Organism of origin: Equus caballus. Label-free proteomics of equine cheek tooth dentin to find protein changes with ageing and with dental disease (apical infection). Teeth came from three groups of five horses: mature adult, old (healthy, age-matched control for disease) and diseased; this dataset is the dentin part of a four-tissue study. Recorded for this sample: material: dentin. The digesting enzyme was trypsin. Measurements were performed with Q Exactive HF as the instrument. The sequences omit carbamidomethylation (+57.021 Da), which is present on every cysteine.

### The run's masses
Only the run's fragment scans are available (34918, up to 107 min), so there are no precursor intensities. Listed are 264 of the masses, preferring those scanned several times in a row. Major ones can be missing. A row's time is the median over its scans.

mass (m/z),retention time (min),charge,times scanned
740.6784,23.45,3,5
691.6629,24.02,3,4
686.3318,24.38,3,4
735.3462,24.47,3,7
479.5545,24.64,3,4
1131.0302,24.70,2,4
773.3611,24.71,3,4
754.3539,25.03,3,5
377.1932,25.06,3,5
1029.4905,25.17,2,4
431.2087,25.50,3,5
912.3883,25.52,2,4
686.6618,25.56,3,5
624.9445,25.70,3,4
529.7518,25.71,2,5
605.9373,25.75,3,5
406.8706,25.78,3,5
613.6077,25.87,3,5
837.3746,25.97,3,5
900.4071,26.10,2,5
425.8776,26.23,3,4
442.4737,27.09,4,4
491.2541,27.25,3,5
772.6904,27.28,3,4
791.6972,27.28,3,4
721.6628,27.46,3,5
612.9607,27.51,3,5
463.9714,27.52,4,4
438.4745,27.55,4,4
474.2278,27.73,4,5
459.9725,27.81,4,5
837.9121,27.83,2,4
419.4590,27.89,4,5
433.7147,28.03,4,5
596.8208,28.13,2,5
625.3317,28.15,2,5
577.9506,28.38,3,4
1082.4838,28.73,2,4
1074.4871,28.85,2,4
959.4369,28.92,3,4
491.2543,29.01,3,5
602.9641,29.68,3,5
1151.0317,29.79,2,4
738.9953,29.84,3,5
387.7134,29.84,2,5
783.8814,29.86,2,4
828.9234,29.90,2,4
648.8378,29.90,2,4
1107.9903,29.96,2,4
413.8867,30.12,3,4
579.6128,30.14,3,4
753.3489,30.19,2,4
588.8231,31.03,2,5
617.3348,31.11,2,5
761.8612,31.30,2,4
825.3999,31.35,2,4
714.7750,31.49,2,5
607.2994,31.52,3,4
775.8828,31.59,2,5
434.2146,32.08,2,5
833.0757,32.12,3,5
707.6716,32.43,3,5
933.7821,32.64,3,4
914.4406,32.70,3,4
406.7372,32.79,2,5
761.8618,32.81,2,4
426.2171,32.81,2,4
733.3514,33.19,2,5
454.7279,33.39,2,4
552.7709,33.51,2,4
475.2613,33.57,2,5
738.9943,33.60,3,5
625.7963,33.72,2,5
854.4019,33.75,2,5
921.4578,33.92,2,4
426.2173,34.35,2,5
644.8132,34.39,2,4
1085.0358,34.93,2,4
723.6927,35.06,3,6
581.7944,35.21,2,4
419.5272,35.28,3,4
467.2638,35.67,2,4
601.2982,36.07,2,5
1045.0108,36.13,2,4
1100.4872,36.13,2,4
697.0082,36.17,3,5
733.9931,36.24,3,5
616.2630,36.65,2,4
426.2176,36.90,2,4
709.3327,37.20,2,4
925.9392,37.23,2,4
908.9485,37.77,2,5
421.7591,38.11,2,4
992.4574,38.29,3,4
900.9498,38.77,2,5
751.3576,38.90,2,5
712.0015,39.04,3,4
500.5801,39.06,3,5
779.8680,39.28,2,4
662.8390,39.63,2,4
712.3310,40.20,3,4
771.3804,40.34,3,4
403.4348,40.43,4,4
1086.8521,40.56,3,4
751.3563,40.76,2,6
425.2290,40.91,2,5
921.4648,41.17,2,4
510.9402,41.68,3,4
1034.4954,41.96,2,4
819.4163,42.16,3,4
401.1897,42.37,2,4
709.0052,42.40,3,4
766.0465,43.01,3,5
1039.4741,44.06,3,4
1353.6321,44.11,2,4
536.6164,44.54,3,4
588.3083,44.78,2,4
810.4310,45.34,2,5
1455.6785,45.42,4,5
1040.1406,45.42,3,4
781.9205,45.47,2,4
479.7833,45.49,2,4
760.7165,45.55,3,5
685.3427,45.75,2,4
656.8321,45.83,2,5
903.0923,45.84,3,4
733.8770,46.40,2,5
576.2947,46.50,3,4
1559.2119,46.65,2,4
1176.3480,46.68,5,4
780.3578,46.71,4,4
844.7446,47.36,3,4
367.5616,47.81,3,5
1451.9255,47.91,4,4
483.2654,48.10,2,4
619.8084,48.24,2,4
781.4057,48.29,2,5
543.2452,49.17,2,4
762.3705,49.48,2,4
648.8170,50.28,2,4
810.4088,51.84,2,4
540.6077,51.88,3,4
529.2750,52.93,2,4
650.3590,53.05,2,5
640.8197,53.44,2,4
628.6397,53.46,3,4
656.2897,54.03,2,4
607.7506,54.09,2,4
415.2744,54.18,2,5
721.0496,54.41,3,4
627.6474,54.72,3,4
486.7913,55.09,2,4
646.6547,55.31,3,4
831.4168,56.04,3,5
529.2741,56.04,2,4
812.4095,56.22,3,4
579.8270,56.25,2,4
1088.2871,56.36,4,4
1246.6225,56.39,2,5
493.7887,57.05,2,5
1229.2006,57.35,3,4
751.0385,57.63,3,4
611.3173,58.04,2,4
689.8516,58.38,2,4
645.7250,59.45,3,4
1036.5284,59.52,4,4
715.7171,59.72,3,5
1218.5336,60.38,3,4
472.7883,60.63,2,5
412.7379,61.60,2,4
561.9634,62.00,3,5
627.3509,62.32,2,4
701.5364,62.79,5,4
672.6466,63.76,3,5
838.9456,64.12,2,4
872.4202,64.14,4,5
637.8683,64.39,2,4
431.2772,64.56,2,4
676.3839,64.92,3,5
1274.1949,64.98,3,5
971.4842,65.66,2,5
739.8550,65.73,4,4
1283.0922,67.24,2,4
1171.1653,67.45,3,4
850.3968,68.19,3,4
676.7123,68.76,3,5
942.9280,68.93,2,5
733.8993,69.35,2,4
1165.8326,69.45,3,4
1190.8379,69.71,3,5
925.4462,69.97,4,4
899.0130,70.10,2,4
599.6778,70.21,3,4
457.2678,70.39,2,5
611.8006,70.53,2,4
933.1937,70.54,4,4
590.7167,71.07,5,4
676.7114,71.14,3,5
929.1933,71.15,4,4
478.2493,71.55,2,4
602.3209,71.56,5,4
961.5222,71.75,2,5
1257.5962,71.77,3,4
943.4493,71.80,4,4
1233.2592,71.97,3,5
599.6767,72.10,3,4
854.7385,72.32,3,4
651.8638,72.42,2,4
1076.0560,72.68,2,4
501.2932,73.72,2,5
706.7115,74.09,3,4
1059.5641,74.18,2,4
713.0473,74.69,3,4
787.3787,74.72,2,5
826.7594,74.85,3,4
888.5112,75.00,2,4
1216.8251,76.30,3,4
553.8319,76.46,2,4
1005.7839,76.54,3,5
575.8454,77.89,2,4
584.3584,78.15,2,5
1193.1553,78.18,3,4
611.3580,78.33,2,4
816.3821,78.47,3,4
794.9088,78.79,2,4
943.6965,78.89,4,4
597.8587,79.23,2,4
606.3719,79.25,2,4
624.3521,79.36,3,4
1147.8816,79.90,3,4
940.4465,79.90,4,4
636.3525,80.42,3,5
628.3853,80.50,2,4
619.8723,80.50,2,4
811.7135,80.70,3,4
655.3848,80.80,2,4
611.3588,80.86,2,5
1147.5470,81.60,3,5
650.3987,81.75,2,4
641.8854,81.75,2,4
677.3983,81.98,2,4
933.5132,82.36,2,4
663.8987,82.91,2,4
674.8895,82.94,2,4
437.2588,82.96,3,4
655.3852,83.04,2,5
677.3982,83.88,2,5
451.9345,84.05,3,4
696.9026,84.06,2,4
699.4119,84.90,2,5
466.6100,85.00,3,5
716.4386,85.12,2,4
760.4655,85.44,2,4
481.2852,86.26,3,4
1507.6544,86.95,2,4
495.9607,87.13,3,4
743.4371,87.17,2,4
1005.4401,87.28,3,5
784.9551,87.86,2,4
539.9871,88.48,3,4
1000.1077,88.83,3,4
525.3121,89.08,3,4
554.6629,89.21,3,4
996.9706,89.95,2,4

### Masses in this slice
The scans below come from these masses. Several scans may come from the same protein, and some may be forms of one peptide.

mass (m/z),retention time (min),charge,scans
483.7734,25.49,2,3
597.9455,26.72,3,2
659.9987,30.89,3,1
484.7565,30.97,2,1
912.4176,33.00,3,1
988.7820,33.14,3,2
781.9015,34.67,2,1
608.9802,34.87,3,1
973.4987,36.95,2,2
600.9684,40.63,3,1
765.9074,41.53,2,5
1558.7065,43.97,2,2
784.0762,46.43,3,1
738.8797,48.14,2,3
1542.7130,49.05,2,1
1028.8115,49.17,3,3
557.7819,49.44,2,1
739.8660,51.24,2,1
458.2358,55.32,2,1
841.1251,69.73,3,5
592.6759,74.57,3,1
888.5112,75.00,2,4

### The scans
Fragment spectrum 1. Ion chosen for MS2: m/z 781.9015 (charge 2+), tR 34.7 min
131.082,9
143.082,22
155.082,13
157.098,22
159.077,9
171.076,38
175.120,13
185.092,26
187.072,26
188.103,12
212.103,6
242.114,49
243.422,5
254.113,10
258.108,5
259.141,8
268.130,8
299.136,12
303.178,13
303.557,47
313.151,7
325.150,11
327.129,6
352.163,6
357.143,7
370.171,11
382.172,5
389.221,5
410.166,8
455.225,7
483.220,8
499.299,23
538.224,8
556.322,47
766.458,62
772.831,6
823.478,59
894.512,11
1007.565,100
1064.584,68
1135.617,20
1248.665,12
Matches: {"GEAGP(ox)AGP(ox)AGPIGPVGAR": "90%"}
From: Collagen type I alpha 1 chain (COL1A1, A0A9L0RB71)
Matched peaks: 143.08 (int(GP(ox)-CO)) | 155.08 (int(GP)) | 157.10 (int(VG)) | 159.08 (a2) | 171.08 (int(GP(ox))) | 175.12 (y1) | 185.09 (int(P(ox)A)) | 187.07 (b2) | 242.11 (int(AGP(ox))) | 258.11 (b3) | 299.14 (int(GP(ox)AG)) | 303.18 (y3) | 313.15 (int(AGP(ox)A)) | 410.17 (b5-H2O) | 483.22 (int(P(ox)AGP(ox)AG)) | 499.30 (y5) | 538.22 (b7-H2O) | 556.32 (y6) | 766.46 (y8) | 823.48 (y9) | 894.51 (y10) | 1007.57 (y11) | 1064.58 (y12) | 1135.62 (y13) | 1248.67 (y14)

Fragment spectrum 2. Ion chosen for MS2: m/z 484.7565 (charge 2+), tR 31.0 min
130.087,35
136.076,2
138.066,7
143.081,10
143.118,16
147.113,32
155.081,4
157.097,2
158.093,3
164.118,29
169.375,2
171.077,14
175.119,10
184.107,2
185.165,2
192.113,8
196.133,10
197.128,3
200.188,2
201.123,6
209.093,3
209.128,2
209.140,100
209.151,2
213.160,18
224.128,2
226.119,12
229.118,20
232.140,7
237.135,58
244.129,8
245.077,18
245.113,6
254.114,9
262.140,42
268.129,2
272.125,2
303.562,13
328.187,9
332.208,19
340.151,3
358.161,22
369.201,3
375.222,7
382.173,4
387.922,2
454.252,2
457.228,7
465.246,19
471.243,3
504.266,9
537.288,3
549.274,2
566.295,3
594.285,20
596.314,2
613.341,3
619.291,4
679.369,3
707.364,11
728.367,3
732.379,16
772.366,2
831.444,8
Matches: {"HVLN(deam)Q(deam)IDK": "99%"}
From: Alpha-2-HS-glycoprotein (AHSG, A0A5F5Q0V8)
Matched peaks: 130.09 (y1-NH3) | 147.11 (y1) | 185.17 (int(VL-CO)) | 201.12 (int(LN(deam)-CO)) | 209.14 (a2) | 213.16 (int(VL)) | 229.12 (int(LN(deam))) | 237.14 (b2) | 244.13 (y2-H2O) | 245.08 (int(N(deam)Q(deam))) | 245.11 (y2-NH3) | 262.14 (y2) | 328.19 (int(VLN(deam))) | 332.21 (b3-H2O) | 358.16 (int(LN(deam)Q(deam))) | 375.22 (y3) | 457.23 (int(VLN(deam)Q(deam))) | 465.25 (b4) | 471.24 (int(LN(deam)Q(deam)I)) | 504.27 (y4) | 566.30 (a5) | 594.29 (b5) | 619.29 (y5) | 707.36 (b6) | 732.38 (y6) | 831.44 (y7)

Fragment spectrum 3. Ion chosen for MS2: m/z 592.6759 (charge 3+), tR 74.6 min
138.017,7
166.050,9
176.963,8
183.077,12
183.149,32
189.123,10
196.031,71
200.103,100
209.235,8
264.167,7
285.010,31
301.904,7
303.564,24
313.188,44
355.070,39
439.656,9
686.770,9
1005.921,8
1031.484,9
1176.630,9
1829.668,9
Matches: {"AQLVPLPVSVHVEFAVA": "60%"}
From: Alpha-2-HS-glycoprotein (AHSG, A0A5F5Q0V8), if the peptide is right
Matched peaks: 183.08 (b2-NH3) | 189.12 (y2) | 200.10 (b2) | 313.19 (b3)

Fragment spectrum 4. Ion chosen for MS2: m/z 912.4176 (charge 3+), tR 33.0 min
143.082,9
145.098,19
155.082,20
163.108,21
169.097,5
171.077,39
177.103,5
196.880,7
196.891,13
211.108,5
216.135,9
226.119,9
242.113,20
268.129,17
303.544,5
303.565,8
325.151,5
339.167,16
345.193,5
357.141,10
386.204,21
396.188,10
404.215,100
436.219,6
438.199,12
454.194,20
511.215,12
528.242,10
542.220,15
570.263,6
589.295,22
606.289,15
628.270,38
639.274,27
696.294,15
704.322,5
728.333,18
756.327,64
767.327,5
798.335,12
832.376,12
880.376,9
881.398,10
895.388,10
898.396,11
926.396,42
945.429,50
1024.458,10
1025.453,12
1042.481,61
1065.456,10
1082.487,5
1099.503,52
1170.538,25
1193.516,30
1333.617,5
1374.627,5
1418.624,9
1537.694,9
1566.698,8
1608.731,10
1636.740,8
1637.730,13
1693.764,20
Matches: {"GAP(ox)GDRGEP(ox)GPP(ox)GPAGFAGP(ox)P(ox)GADGQP(ox)GAK": "35%"}
From: Collagen type I alpha 1 chain (COL1A1, A0A9L0RB71), if the peptide is right
Matched peaks: 226.12 (int(GPA)) | 242.11 (b3) | 268.13 (int(P(ox)GP)) | 325.15 (int(GPP(ox)G)) | 339.17 (int(P(ox)GPA)) | 357.14 (int(AP(ox)GD)) | 396.19 (int(P(ox)GPAG)) | 436.22 (int(PP(ox)GPA)) | 438.20 (int(P(ox)GPP(ox)G)) | 542.22 (int(P(ox)GADGQ)) | 570.26 (b6) | 628.27 (int(P(ox)GDRGE)) | 728.33 (a8) | 756.33 (b8) | 895.39 (b20-NH3 2+) | 898.40 (a10) | 926.40 (b10) | 1024.46 (b23 2+) | 1025.45 (y11-NH3) | 1042.48 (y11) | 1099.50 (y12) | 1170.54 (y13) | 1193.52 (b13) | 1374.63 (y15) | 1418.62 (b16) | 1608.73 (a18) | 1636.74 (b18) | 1637.73 (b18 M+1) | 1693.76 (b19)

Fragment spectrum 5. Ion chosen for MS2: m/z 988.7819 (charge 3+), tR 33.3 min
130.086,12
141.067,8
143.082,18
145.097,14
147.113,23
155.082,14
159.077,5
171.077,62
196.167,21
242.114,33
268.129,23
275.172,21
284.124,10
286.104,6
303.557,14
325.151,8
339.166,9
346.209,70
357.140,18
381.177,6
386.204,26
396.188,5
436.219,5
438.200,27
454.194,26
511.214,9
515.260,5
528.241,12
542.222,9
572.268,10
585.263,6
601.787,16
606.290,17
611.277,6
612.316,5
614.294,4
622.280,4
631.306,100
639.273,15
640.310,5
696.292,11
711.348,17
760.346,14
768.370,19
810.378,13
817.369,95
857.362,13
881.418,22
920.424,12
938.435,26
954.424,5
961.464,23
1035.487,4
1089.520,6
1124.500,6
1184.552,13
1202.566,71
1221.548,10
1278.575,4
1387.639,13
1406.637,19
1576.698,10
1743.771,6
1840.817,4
Matches: none found

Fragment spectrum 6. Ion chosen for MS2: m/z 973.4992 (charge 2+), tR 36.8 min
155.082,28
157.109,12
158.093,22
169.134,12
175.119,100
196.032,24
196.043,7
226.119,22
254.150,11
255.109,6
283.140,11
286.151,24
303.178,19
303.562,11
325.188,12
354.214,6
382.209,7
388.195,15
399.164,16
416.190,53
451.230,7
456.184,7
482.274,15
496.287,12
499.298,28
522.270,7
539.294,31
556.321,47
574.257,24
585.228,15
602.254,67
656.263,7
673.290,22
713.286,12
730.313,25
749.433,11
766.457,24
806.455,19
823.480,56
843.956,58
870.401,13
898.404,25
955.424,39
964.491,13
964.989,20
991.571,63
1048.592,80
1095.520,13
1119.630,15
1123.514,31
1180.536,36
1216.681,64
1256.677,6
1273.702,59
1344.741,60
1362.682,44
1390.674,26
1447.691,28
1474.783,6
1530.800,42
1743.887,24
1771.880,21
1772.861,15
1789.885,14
Against scan 1, this peptide measures about 383.20 Da heavier. The peaks in common include that scan's y1, y3, y5, y6, y8 and y9.
Matches: {"SGDRGEAGPAGPAGPIGPVGAR": "99%"}
From: Collagen type I alpha 1 chain (COL1A1, A0A9L0RB71)
Matched peaks: 155.08 (int(GP)) | 157.11 (y1-H2O) | 158.09 (y1-NH3) | 175.12 (y1) | 226.12 (int(AGP)) | 254.15 (int(GPV)) | 283.14 (int(GPAG)) | 286.15 (y3-NH3) | 303.18 (y3) | 325.19 (int(GPIG)) | 388.20 (a4) | 399.16 (b4-NH3) | 416.19 (b4) | 451.23 (int(PAGPAG)) | 456.18 (b5-NH3) | 482.27 (y5-NH3) | 496.29 (y11 2+) | 499.30 (y5) | 539.29 (y6-NH3) | 556.32 (y6) | 574.26 (a6) | 585.23 (b6-NH3) | 602.25 (b6) | 656.26 (b7-NH3) | 673.29 (b7) | 713.29 (b8-NH3) | 730.31 (b8) | 749.43 (y8-NH3) | 766.46 (y8) | 806.46 (y9-NH3) | 823.48 (y9) | 843.96 (y19 2+) | 898.40 (b10) | 955.42 (b11) | 964.49 (precursor-H2O 2+) | 964.99 (precursor-NH3 2+) | 991.57 (y11) | 1048.59 (y12) | 1095.52 (a13) | 1119.63 (y13) | 1123.51 (b13) | 1180.54 (b14) | 1216.68 (y14) | 1256.68 (y15-NH3) | 1273.70 (y15) | 1344.74 (y16) | 1362.68 (a16) | 1390.67 (b16) | 1447.69 (b17) | 1530.80 (y18) | 1743.89 (a21) | 1771.88 (b21)

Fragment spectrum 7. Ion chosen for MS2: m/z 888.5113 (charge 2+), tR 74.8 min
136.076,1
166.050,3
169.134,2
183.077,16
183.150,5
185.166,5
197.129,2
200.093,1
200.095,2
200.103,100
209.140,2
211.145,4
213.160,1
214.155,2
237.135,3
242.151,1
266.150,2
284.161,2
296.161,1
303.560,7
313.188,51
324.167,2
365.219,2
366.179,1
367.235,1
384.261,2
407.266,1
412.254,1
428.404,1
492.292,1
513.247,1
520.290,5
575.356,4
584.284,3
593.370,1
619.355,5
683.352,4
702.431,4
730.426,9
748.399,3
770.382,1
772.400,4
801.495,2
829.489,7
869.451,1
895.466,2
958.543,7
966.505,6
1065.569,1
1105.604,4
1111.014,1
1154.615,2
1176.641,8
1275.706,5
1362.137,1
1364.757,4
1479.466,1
Matches: {"AQLVPLPVSVHVEFAVA": "45%"}
From: Alpha-2-HS-glycoprotein (AHSG, A0A5F5Q0V8), if the peptide is right
Matched peaks: 169.13 (int(VP-CO)) | 183.08 (b2-NH3) | 183.15 (int(PL-CO)) | 185.17 (int(LV-CO)) | 197.13 (int(VP)) | 200.10 (b2) | 209.14 (int(VH-CO)) | 211.15 (int(PL)) | 213.16 (int(LV)) | 237.14 (int(VH)) | 242.15 (y3-H2O) | 266.15 (int(PVS-H2O)) | 284.16 (int(PVS)) | 296.16 (b3-NH3) | 313.19 (b3) | 324.17 (int(SVH)) | 366.18 (int(HVE)) | 384.26 (a4) | 407.27 (int(VPLP)) | 412.25 (b4) | 513.25 (int(HVEF)) | 520.29 (int(PVSVH)) | 593.37 (int(PLPVSV)) | 619.36 (int(PVSVHV)) | 772.40 (y7) | 801.50 (b8-NH3) | 1154.62 (y11) | 1364.76 (y13)

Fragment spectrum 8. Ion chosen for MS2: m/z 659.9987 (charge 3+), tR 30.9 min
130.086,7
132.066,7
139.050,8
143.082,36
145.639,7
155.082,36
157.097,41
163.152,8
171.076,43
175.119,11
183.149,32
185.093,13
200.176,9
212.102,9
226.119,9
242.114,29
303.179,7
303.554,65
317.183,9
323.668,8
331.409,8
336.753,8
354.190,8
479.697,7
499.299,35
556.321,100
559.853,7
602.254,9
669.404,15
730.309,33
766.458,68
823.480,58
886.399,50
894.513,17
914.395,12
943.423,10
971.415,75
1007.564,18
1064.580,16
Against scan 6, this peptide measures about 31.99 Da heavier. The peaks in common include that scan's b6, b8, y1, y3, y5, y6, y8 and y9.
Matches: {"SGDRGEAGP(ox)AGP(ox)AGPIGPVGAR": "75%"}
From: Collagen type I alpha 1 chain (COL1A1, A0A9L0RB71), if the peptide is right
Matched peaks: 143.08 (int(GP(ox)-CO)) | 155.08 (int(GP)) | 157.10 (int(VG)) | 171.08 (int(GP(ox))) | 175.12 (y1) | 185.09 (int(P(ox)A)) | 226.12 (int(AGP)) | 242.11 (int(AGP(ox))) | 303.18 (y3) | 499.30 (y5) | 556.32 (y6) | 602.25 (b6) | 669.40 (y7) | 730.31 (b8) | 766.46 (y8) | 823.48 (y9) | 886.40 (a10) | 894.51 (y10) | 914.40 (b10) | 943.42 (a11) | 971.42 (b11) | 1007.56 (y11) | 1064.58 (y12)

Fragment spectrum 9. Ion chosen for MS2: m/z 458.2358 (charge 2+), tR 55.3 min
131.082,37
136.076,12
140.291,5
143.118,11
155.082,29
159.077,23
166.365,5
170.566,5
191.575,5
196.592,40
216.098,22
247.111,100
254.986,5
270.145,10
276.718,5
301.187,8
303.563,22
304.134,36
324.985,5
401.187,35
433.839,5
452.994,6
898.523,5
Matches: {"SAGISVPGPM": "99%"}
From: Collagen type I alpha 1 chain (COL1A1, A0A9L0RB71)
Matched peaks: 131.08 (a2) | 155.08 (int(PG)) | 159.08 (b2) | 216.10 (b3) | 247.11 (y2) | 304.13 (y3) | 401.19 (y4)

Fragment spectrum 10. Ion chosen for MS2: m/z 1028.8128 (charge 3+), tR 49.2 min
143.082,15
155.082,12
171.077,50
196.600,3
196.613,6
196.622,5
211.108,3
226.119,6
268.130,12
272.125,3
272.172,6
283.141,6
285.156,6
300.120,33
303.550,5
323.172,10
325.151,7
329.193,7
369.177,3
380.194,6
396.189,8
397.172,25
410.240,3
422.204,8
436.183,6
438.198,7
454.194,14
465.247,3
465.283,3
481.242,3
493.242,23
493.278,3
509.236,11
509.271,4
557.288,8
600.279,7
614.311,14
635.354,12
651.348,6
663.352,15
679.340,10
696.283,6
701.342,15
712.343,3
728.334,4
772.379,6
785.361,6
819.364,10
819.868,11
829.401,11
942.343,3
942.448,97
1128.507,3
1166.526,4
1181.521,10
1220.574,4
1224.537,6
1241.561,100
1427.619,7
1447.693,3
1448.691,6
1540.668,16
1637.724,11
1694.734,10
Matches: {"GLP(ox)GPPGAP(ox)GPQGFQGPP(ox)GEP(ox)GEP(ox)GASGPMGPR": "15%", "GLP(ox)GPP(ox)GAPGPQGFQGPP(ox)GEP(ox)GEP(ox)GASGPMGPR": "15%"}
The doubt is over which residue is modified.
From: Collagen type I alpha 1 chain (COL1A1, A0A9L0RB71), if the peptide is right
Matched peaks (best match): 143.08 (int(P(ox)G-CO)) | 155.08 (int(GP)) | 171.08 (int(P(ox)G)) | 211.11 (int(PP(ox))) | 226.12 (int(PQ)) | 268.13 (int(P(ox)GP)) | 272.17 (y2) | 283.14 (int(GPQ)) | 300.12 (int(P(ox)GE)) | 323.17 (b4-H2O) | 325.15 (int(GPP(ox)G)) | 329.19 (y3) | 396.19 (int(P(ox)GPQ)) | 397.17 (int(PP(ox)GE)) | 422.20 (int(P(ox)GPPG)) | 493.24 (int(P(ox)GPPGA)) | 557.29 (y5) | 600.28 (int(P(ox)GPQGF)) | 614.31 (y6) | 635.35 (a8) | 663.35 (b8) | 701.34 (y7) | 772.38 (y8) | 819.36 (y17 2+) | 819.87 (y17 2+ M+1) | 829.40 (y9) | 942.45 (y10) | 1128.51 (y12) | 1224.54 (y13-NH3) | 1241.56 (y13) | 1427.62 (y15) | 1447.69 (b16) | 1540.67 (y16) | 1637.72 (y17) | 1694.73 (y18)

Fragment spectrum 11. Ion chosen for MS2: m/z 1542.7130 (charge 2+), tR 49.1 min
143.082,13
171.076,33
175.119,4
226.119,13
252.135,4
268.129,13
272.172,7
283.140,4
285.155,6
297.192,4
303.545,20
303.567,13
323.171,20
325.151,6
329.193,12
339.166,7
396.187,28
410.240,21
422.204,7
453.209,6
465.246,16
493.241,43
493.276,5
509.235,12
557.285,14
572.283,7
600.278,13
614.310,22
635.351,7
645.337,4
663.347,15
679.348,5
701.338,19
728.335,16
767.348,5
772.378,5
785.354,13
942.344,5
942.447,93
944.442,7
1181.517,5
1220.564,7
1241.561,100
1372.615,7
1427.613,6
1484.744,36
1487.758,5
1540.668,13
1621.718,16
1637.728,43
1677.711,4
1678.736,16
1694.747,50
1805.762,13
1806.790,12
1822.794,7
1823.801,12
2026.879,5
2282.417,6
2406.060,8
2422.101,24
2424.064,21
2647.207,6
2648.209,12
Matches: {"GLP(ox)GPPGAP(ox)GPQGFQGPP(ox)GEP(ox)GEP(ox)GASGPMGPR": "65%"}
From: Collagen type I alpha 1 chain (COL1A1, A0A9L0RB71), if the peptide is right
Matched peaks: 143.08 (int(P(ox)G-CO)) | 171.08 (int(P(ox)G)) | 175.12 (y1) | 226.12 (int(PQ)) | 252.14 (int(GPP)) | 268.13 (int(P(ox)GP)) | 272.17 (y2) | 283.14 (int(GPQ)) | 323.17 (b4-H2O) | 325.15 (int(GPP(ox)G)) | 329.19 (y3) | 339.17 (int(PGAP(ox))) | 396.19 (int(P(ox)GPQ)) | 422.20 (int(P(ox)GPPG)) | 453.21 (int(P(ox)GPQG)) | 493.24 (int(P(ox)GPPGA)) | 557.29 (y5) | 600.28 (int(P(ox)GPQGF)) | 614.31 (y6) | 635.35 (a8) | 645.34 (b8-H2O) | 663.35 (b8) | 701.34 (y7) | 772.38 (y8) | 942.45 (y10) | 1241.56 (y13) | 1372.62 (y29 2+) | 1427.61 (y15) | 1540.67 (y16) | 1637.73 (y17) | 1677.71 (y18-NH3) | 1694.75 (y18) | 1805.76 (y19-NH3) | 1822.79 (y19) | 1823.80 (y19 M+1) | 2026.88 (y21) | 2422.10 (y25) | 2647.21 (y28) | 2648.21 (y28 M+1)

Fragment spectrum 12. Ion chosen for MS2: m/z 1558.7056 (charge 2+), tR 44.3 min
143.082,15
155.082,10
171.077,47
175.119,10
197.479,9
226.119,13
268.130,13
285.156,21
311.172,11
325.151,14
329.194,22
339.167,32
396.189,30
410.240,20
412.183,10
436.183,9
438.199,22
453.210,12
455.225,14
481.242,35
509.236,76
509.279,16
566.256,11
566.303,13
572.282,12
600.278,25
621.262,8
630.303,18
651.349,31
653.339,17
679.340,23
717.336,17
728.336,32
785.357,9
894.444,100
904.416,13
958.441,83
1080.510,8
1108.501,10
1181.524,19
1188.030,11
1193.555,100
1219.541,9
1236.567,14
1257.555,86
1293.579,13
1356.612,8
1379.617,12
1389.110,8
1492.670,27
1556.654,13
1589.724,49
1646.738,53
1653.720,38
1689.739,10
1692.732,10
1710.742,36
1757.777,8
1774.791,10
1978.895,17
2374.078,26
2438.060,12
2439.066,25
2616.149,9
Matches: {"GLP(ox)GPP(ox)GAP(ox)GPQGFQGPP(ox)GEP(ox)GEP(ox)GASGPM(ox)GPR": "20%", "GLP(ox)GPP(ox)GAP(ox)GPQGFQGPP(ox)GEP(ox)GEP(ox)GASGP(ox)MGPR": "10%"}
The doubt is over which residue is modified.
From: Collagen type I alpha 1 chain (COL1A1, A0A9L0RB71), if the peptide is right
Matched peaks (best match): 175.12 (y1) | 268.13 (int(P(ox)GP)) | 325.15 (int(GPP(ox)G)) | 329.19 (y3) | 339.17 (int(PP(ox)GA)) | 396.19 (int(P(ox)GPQ)) | 412.18 (int(P(ox)GAP(ox)G)) | 438.20 (int(P(ox)GPP(ox)G)) | 453.21 (int(P(ox)GPQG)) | 509.24 (int(P(ox)GPP(ox)GA)) | 566.30 (y6-CH4SO) | 600.28 (int(P(ox)GPQGF)) | 630.30 (y6) | 651.35 (a8) | 653.34 (y7-CH4SO) | 679.34 (b8) | 717.34 (y7) | 894.44 (y10-CH4SO) | 958.44 (y10) | 1080.51 (y12-CH4SO) | 1193.56 (y13-CH4SO) | 1219.54 (y25 2+) | 1257.56 (y13) | 1379.62 (y29-H2O 2+) | 1492.67 (y16-CH4SO) | 1556.65 (y16) | 1589.72 (y17-CH4SO) | 1646.74 (y18-CH4SO) | 1653.72 (y17) | 1692.73 (y18-H2O) | 1710.74 (y18) | 1774.79 (y19-CH4SO) | 1978.90 (y21-CH4SO) | 2374.08 (y25-CH4SO) | 2438.06 (y25) | 2439.07 (y25 M+1)

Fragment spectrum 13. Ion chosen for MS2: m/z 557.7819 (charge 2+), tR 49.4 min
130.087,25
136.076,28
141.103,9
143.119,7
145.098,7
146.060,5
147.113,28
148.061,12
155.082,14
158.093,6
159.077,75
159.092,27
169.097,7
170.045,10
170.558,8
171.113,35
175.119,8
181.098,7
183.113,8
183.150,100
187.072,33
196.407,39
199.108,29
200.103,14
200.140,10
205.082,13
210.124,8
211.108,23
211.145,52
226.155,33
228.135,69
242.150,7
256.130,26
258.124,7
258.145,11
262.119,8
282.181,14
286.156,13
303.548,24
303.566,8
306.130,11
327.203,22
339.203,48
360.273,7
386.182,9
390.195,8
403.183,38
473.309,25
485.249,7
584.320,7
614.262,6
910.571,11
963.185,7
Matches: {"VQVWAQPTGE": "99%"}
From: Alpha-2-HS-glycoprotein (AHSG, A0A5F5Q0V8)
Matched peaks: 148.06 (y1) | 159.09 (imm(W)) | 187.07 (y2-H2O) | 200.14 (a2) | 205.08 (y2) | 210.12 (b2-H2O) | 211.11 (b2-NH3) | 228.14 (b2) | 256.13 (int(PTG)) | 306.13 (y3) | 327.20 (b3) | 386.18 (int(WAQ)) | 403.18 (y4) | 485.25 (int(QVWA)) | 584.32 (b5)

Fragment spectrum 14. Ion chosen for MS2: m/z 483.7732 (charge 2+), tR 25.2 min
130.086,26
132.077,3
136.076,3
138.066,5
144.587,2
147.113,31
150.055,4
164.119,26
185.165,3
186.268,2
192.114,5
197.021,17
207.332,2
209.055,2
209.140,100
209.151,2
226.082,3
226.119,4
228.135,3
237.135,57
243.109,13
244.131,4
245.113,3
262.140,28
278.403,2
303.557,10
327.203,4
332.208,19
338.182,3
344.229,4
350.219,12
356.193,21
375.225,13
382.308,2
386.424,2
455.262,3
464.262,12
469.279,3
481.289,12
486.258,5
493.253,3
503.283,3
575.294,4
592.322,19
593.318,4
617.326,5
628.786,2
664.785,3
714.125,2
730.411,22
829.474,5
Relative to scan 2, this peptide measures about 1.97 Da lighter. Shared peaks include scan 2's b2, y1, y2 and y3. Moved by the same mass: scan 2's b5 to 592.32, y5 to 617.33, y6 to 730.41, y7 to 829.47.
Matches: {"HVLNQIDK": "99%"}
From: Alpha-2-HS-glycoprotein (AHSG, A0A5F5Q0V8)
Matched peaks: 130.09 (y1-NH3) | 147.11 (y1) | 209.14 (a2) | 228.14 (int(LN)) | 237.14 (b2) | 243.11 (int(NQ)) | 244.13 (y2-H2O) | 245.11 (y2-NH3) | 262.14 (y2) | 327.20 (int(VLN)) | 332.21 (b3-H2O) | 350.22 (b3) | 356.19 (int(LNQ)) | 375.23 (y3) | 455.26 (int(VLNQ)) | 464.26 (b4) | 469.28 (int(LNQI)) | 486.26 (y4-NH3) | 503.28 (y4) | 575.29 (b5-NH3) | 592.32 (b5) | 617.33 (y5) | 730.41 (y6) | 829.47 (y7)

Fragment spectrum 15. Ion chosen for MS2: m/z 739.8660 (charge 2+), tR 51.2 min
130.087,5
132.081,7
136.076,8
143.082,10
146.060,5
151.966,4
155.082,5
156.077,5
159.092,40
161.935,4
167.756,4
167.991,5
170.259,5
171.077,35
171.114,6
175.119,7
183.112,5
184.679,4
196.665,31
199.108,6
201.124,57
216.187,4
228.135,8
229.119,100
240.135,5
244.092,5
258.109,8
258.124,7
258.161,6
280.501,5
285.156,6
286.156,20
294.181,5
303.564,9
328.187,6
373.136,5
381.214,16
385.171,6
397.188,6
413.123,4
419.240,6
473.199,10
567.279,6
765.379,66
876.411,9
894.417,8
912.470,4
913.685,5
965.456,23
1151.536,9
Matches: {"VQ(deam)VWAQ(deam)PTGESFK": "99%"}
From: Alpha-2-HS-glycoprotein (AHSG, A0A5F5Q0V8)
Matched peaks: 130.09 (y1-NH3) | 159.09 (imm(W)) | 171.11 (int(PT-CO)) | 199.11 (int(PT)) | 201.12 (a2) | 229.12 (b2) | 258.12 (int(WA)) | 258.16 (int(VW-CO)) | 286.16 (int(VW)) | 294.18 (y2) | 328.19 (b3) | 381.21 (y3) | 385.17 (int(Q(deam)PTG)) | 567.28 (y5) | 765.38 (y7) | 876.41 (y8-H2O) | 894.42 (y8) | 965.46 (y9) | 1151.54 (y10)

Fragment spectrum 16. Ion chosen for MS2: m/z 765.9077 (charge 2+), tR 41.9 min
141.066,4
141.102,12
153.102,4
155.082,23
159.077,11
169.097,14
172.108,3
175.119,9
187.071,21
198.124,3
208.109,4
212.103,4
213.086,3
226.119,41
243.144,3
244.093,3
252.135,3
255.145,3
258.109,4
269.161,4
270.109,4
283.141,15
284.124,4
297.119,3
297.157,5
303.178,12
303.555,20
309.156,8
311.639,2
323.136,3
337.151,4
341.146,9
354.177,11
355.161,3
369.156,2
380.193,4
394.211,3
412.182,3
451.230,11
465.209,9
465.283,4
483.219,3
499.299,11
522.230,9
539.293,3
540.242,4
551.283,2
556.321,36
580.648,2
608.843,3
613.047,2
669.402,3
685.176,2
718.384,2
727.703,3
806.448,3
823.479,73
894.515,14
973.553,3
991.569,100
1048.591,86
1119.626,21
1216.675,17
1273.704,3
Compared with scan 1, this peptide measures about 31.99 Da lighter. Shared peaks include that scan's b2, b3, y1, y3, y5, y6, y9 and y10. Shifted by that mass: that scan's y14 to 1216.68.
Matches: {"GEAGPAGPAGPIGPVGAR": "99%"}
From: Collagen type I alpha 1 chain (COL1A1, A0A9L0RB71)
Matched peaks: 141.10 (int(PA-CO)) | 155.08 (int(GP)) | 159.08 (a2) | 169.10 (int(PA)) | 175.12 (y1) | 187.07 (b2) | 226.12 (int(AGP)) | 258.11 (b3) | 283.14 (int(GPAG)) | 297.12 (b4-H2O) | 297.16 (int(AGPA)) | 303.18 (y3) | 355.16 (int(EAGP)) | 394.21 (int(PAGPA)) | 412.18 (b5) | 451.23 (int(PAGPAG)) | 465.21 (b6-H2O) | 483.22 (b6) | 499.30 (y5) | 522.23 (b7-H2O) | 539.29 (y6-NH3) | 540.24 (b7) | 556.32 (y6) | 608.84 (y14 2+) | 669.40 (y7) | 806.45 (y9-NH3) | 823.48 (y9) | 894.52 (y10) | 991.57 (y11) | 1048.59 (y12) | 1119.63 (y13) | 1216.68 (y14) | 1273.70 (y15)

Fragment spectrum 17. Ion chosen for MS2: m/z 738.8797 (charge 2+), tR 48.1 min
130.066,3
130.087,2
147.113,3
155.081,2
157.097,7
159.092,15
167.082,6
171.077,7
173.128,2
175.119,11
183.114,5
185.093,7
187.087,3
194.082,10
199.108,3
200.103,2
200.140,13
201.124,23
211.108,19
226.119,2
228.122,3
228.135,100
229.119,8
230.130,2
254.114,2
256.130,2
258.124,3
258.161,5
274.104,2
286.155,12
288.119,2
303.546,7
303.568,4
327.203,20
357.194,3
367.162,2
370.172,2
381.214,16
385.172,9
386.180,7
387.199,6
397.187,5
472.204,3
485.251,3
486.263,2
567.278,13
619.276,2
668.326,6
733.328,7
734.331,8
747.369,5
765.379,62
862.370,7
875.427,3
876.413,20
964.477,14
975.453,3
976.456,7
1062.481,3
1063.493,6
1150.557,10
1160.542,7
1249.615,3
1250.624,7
Against scan 15, the neutral mass is about 1.97 Da lighter. Shared peaks include that scan's y3, y5 and y7.
Matches: {"VQVWAQPTGESFK": "99%"}
From: Alpha-2-HS-glycoprotein (AHSG, A0A5F5Q0V8)
Matched peaks: 130.09 (y1-NH3) | 147.11 (y1) | 159.09 (imm(W)) | 199.11 (int(PT)) | 200.10 (int(AQ)) | 200.14 (a2) | 211.11 (b2-NH3) | 226.12 (int(QP)) | 228.14 (b2) | 230.13 (int(WA-CO)) | 256.13 (int(PTG)) | 258.12 (int(WA)) | 258.16 (int(VW-CO)) | 274.10 (int(GES)) | 286.16 (int(VW)) | 288.12 (int(TGE)) | 327.20 (b3) | 357.19 (int(VWA)) | 381.21 (y3) | 385.17 (int(PTGE)) | 386.18 (int(WAQ)) | 472.20 (int(PTGES)) | 485.25 (int(QVWA)) | 567.28 (y5) | 619.28 (int(PTGESF)) | 668.33 (y6) | 747.37 (y7-H2O) | 765.38 (y7) | 875.43 (y8-H2O) | 876.41 (y8-NH3) | 964.48 (y9) | 1150.56 (y10) | 1249.62 (y11)

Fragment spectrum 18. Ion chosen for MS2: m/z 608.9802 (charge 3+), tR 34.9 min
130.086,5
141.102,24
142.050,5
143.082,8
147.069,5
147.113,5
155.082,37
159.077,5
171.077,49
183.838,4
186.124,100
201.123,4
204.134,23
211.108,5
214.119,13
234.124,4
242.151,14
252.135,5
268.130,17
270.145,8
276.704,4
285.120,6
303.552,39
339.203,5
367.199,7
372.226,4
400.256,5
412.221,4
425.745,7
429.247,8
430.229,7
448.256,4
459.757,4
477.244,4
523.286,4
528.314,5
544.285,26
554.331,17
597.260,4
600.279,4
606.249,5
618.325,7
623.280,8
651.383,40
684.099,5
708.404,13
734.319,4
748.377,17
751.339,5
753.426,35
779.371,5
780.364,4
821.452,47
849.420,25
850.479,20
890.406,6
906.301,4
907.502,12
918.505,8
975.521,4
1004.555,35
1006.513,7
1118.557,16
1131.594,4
Matches: {"VGPP(ox)GPSGNAGPP(ox)GPPGPVGK": "35%", "VGP(ox)PGPSGNAGPP(ox)GPPGPVGK": "35%"}
The doubt is over which residue is modified.
From: Collagen type I alpha 1 chain (COL1A1, A0A9L0RB71), if the peptide is right
Matched peaks (best match): 130.09 (y1-NH3) | 147.11 (y1) | 186.12 (y2-H2O) | 204.13 (y2) | 252.14 (int(GPP)) | 268.13 (int(GPP(ox))) | 339.20 (a4) | 367.20 (b4) | 400.26 (y4) | 448.26 (int(PPGPV)) | 459.76 (y10 2+) | 554.33 (y6) | 651.38 (y7) | 708.40 (y8) | 779.37 (b9) | 821.45 (y9) | 890.41 (b11-NH3) | 918.51 (y10) | 975.52 (y11)

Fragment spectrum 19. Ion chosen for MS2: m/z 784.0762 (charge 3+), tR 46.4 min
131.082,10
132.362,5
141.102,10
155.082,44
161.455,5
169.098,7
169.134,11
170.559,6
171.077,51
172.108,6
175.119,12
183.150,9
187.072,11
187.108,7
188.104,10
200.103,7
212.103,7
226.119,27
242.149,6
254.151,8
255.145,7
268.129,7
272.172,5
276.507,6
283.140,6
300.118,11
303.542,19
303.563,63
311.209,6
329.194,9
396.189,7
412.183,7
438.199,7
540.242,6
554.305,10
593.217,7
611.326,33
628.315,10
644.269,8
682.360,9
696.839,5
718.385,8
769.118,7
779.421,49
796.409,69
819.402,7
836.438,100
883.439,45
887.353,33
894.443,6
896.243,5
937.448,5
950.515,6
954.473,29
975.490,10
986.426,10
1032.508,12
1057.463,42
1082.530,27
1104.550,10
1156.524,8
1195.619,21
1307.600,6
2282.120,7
Matches: {"GEAGPAGPAGPIGPVGARGPAGPQGPR isolated at M+2": "90%"}
From: Collagen type I alpha 1 chain (COL1A1, A0A9L0RB71)
Matched peaks: 175.12 (y1) | 187.07 (b2) | 226.12 (int(AGP)) | 254.15 (int(GPV)) | 255.15 (y2-NH3) | 272.17 (y2) | 283.14 (int(GPQ)) | 329.19 (y3) | 412.18 (b5) | 540.24 (b7) | 554.31 (y5) | 611.33 (y6) | 682.36 (y7) | 779.42 (y8) | 836.44 (y9) | 975.49 (b12) | 1032.51 (b13)

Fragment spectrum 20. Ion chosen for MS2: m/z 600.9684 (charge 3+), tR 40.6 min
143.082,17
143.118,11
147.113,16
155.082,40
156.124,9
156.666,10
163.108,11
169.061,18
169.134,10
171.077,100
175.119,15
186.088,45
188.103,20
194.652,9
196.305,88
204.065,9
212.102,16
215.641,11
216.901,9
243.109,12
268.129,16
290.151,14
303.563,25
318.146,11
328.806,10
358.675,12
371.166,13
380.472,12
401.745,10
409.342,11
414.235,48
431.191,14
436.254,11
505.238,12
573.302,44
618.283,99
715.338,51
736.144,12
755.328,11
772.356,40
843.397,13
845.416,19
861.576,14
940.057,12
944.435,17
Matches: {"GPP(ox)GPVGPP(ox)GLAGPP(ox)GESGR": "30%"}
From: Collagen type I alpha 1 chain (COL1A1, A0A9L0RB71), if the peptide is right
Matched peaks: 155.08 (b2) | 175.12 (y1) | 268.13 (b3) | 431.19 (y4-NH3) | 505.24 (y5) | 618.28 (y6) | 715.34 (y7) | 755.33 (y8-NH3) | 772.36 (y8) | 843.40 (y9) | 845.42 (b10)

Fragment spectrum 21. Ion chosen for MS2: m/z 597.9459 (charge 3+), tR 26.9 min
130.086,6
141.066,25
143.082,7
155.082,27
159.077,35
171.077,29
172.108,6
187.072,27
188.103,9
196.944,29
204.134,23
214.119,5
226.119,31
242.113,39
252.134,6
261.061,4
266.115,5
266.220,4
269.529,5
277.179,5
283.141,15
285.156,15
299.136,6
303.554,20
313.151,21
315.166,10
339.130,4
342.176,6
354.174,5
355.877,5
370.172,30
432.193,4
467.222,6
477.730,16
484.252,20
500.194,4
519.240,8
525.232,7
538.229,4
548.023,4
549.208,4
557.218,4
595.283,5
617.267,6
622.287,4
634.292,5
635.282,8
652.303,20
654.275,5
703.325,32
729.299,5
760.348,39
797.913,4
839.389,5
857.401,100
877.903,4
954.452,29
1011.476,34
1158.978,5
Matches: {"GPSGP(ox)QGPSGPPGP(ox)AGEEGK": "35%", "GPSGPQGP(ox)SGPPGP(ox)AGEEGK": "35%"}
The doubt is over which residue is modified.
From: a variant or close relative of Collagen type I alpha 1 chain (COL1A1, A0A9L0RB71), if the peptide is right
Matched peaks (best match): 130.09 (y1-NH3) | 143.08 (int(GP(ox)-CO)) | 155.08 (b2) | 159.08 (int(GE-CO)) | 171.08 (int(GP(ox))) | 187.07 (int(GE)) | 204.13 (y2) | 214.12 (a3) | 242.11 (b3) | 252.13 (int(GPP)) | 283.14 (int(QGP)) | 299.14 (b4) | 315.17 (y3-H2O) | 370.17 (int(QGPS)) | 477.73 (y10 2+) | 519.24 (y5) | 525.23 (int(PGP(ox)AGE)) | 557.22 (int(P(ox)AGEEG)) | 703.33 (y7) | 760.35 (y8) | 839.39 (y9-H2O) | 857.40 (y9) | 954.45 (y10) | 1011.48 (y11)

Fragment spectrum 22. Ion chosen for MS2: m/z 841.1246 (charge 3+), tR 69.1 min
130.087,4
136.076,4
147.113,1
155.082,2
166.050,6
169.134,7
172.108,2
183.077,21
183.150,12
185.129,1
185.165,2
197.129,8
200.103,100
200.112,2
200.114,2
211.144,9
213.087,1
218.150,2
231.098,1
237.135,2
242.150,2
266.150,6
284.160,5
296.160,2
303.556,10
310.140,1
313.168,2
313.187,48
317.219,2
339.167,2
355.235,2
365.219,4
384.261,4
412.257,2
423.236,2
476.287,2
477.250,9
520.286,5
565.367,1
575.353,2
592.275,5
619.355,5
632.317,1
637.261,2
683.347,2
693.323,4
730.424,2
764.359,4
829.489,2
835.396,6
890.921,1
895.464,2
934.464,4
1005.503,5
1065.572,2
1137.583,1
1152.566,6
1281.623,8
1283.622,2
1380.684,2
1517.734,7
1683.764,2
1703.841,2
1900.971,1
Matches: {"AQLVPLPVSVHVEFAVAATDCVAK": "99%"}
From: Alpha-2-HS-glycoprotein (AHSG, A0A5F5Q0V8)
Matched peaks: 130.09 (y1-NH3) | 147.11 (y1) | 169.13 (int(VP-CO)) | 172.11 (a2) | 183.08 (b2-NH3) | 183.15 (int(PL-CO)) | 197.13 (int(VP)) | 200.10 (b2) | 211.14 (int(PL)) | 218.15 (y2) | 237.14 (int(VH)) | 242.15 (int(QL)) | 266.15 (int(PVS-H2O)) | 284.16 (int(PVS)) | 296.16 (b3-NH3) | 313.19 (b3) | 317.22 (y3) | 384.26 (a4) | 412.26 (b4) | 423.24 (int(VSVH)) | 477.25 (y4) | 520.29 (int(PVSVH)) | 592.28 (y5) | 619.36 (int(PVSVHV)) | 693.32 (y6) | 764.36 (y7) | 835.40 (y8) | 934.46 (y9) | 1005.50 (y10) | 1152.57 (y11) | 1281.62 (y12) | 1380.68 (y13) | 1517.73 (y14) | 1703.84 (y16)

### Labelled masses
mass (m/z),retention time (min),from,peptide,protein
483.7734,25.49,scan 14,HVLNQIDK,AHSG
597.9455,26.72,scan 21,GPSGP(ox)QGPSGPPGP(ox)AGEEGK (only a guess),"a variant or close relative of COL1A1, if the peptide is right"
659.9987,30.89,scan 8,SGDRGEAGP(ox)AGP(ox)AGPIGPVGAR (uncertain),"COL1A1, if the peptide is right"
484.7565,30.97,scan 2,HVLN(deam)Q(deam)IDK,AHSG
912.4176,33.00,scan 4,GAP(ox)GDRGEP(ox)GPP(ox)GPAGFAGP(ox)P(ox)GADGQP(ox)GAK (only a guess),"COL1A1, if the peptide is right"
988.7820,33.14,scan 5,unknown,-
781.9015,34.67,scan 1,GEAGP(ox)AGP(ox)AGPIGPVGAR,COL1A1
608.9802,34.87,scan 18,VGPP(ox)GPSGNAGPP(ox)GPPGPVGK (only a guess),"COL1A1, if the peptide is right"
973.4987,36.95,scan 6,SGDRGEAGPAGPAGPIGPVGAR,COL1A1
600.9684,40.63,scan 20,GPP(ox)GPVGPP(ox)GLAGPP(ox)GESGR (only a guess),"COL1A1, if the peptide is right"
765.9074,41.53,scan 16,GEAGPAGPAGPIGPVGAR,COL1A1
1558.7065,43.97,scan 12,GLP(ox)GPP(ox)GAP(ox)GPQGFQGPP(ox)GEP(ox)GEP(ox)GASGPM(ox)GPR (only a guess),"COL1A1, if the peptide is right"
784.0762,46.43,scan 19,GEAGPAGPAGPIGPVGARGPAGPQGPR isolated at M+2,COL1A1
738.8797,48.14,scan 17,VQVWAQPTGESFK,AHSG
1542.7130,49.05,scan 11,GLP(ox)GPPGAP(ox)GPQGFQGPP(ox)GEP(ox)GEP(ox)GASGPMGPR (uncertain),"COL1A1, if the peptide is right"
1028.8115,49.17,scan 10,GLP(ox)GPPGAP(ox)GPQGFQGPP(ox)GEP(ox)GEP(ox)GASGPMGPR (only a guess),"COL1A1, if the peptide is right"
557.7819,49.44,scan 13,VQVWAQPTGE,AHSG
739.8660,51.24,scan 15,VQ(deam)VWAQ(deam)PTGESFK,AHSG
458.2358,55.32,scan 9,SAGISVPGPM,COL1A1
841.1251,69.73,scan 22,AQLVPLPVSVHVEFAVAATDCVAK,AHSG
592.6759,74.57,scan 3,AQLVPLPVSVHVEFAVA (uncertain),"AHSG, if the peptide is right"
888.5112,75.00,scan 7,AQLVPLPVSVHVEFAVA (only a guess),"AHSG, if the peptide is right"

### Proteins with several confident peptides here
- Scans 1, 6, 9, 16 and 19: 4 peptides of Collagen type I alpha 1 chain (COL1A1, A0A9L0RB71). These scans cover residues 163-172 and 1054-1084 of its 1455 residues. Scans 4, 8, 10, 11, 12, 18, 20 and 21 may belong here too.
- Scans 2, 13, 14, 15, 17 and 22: 4 peptides of Alpha-2-HS-glycoprotein (AHSG, A0A5F5Q0V8). These scans cover residues 58-78 and 187-210 of its 363 residues. Scans 3 and 7 may belong here too.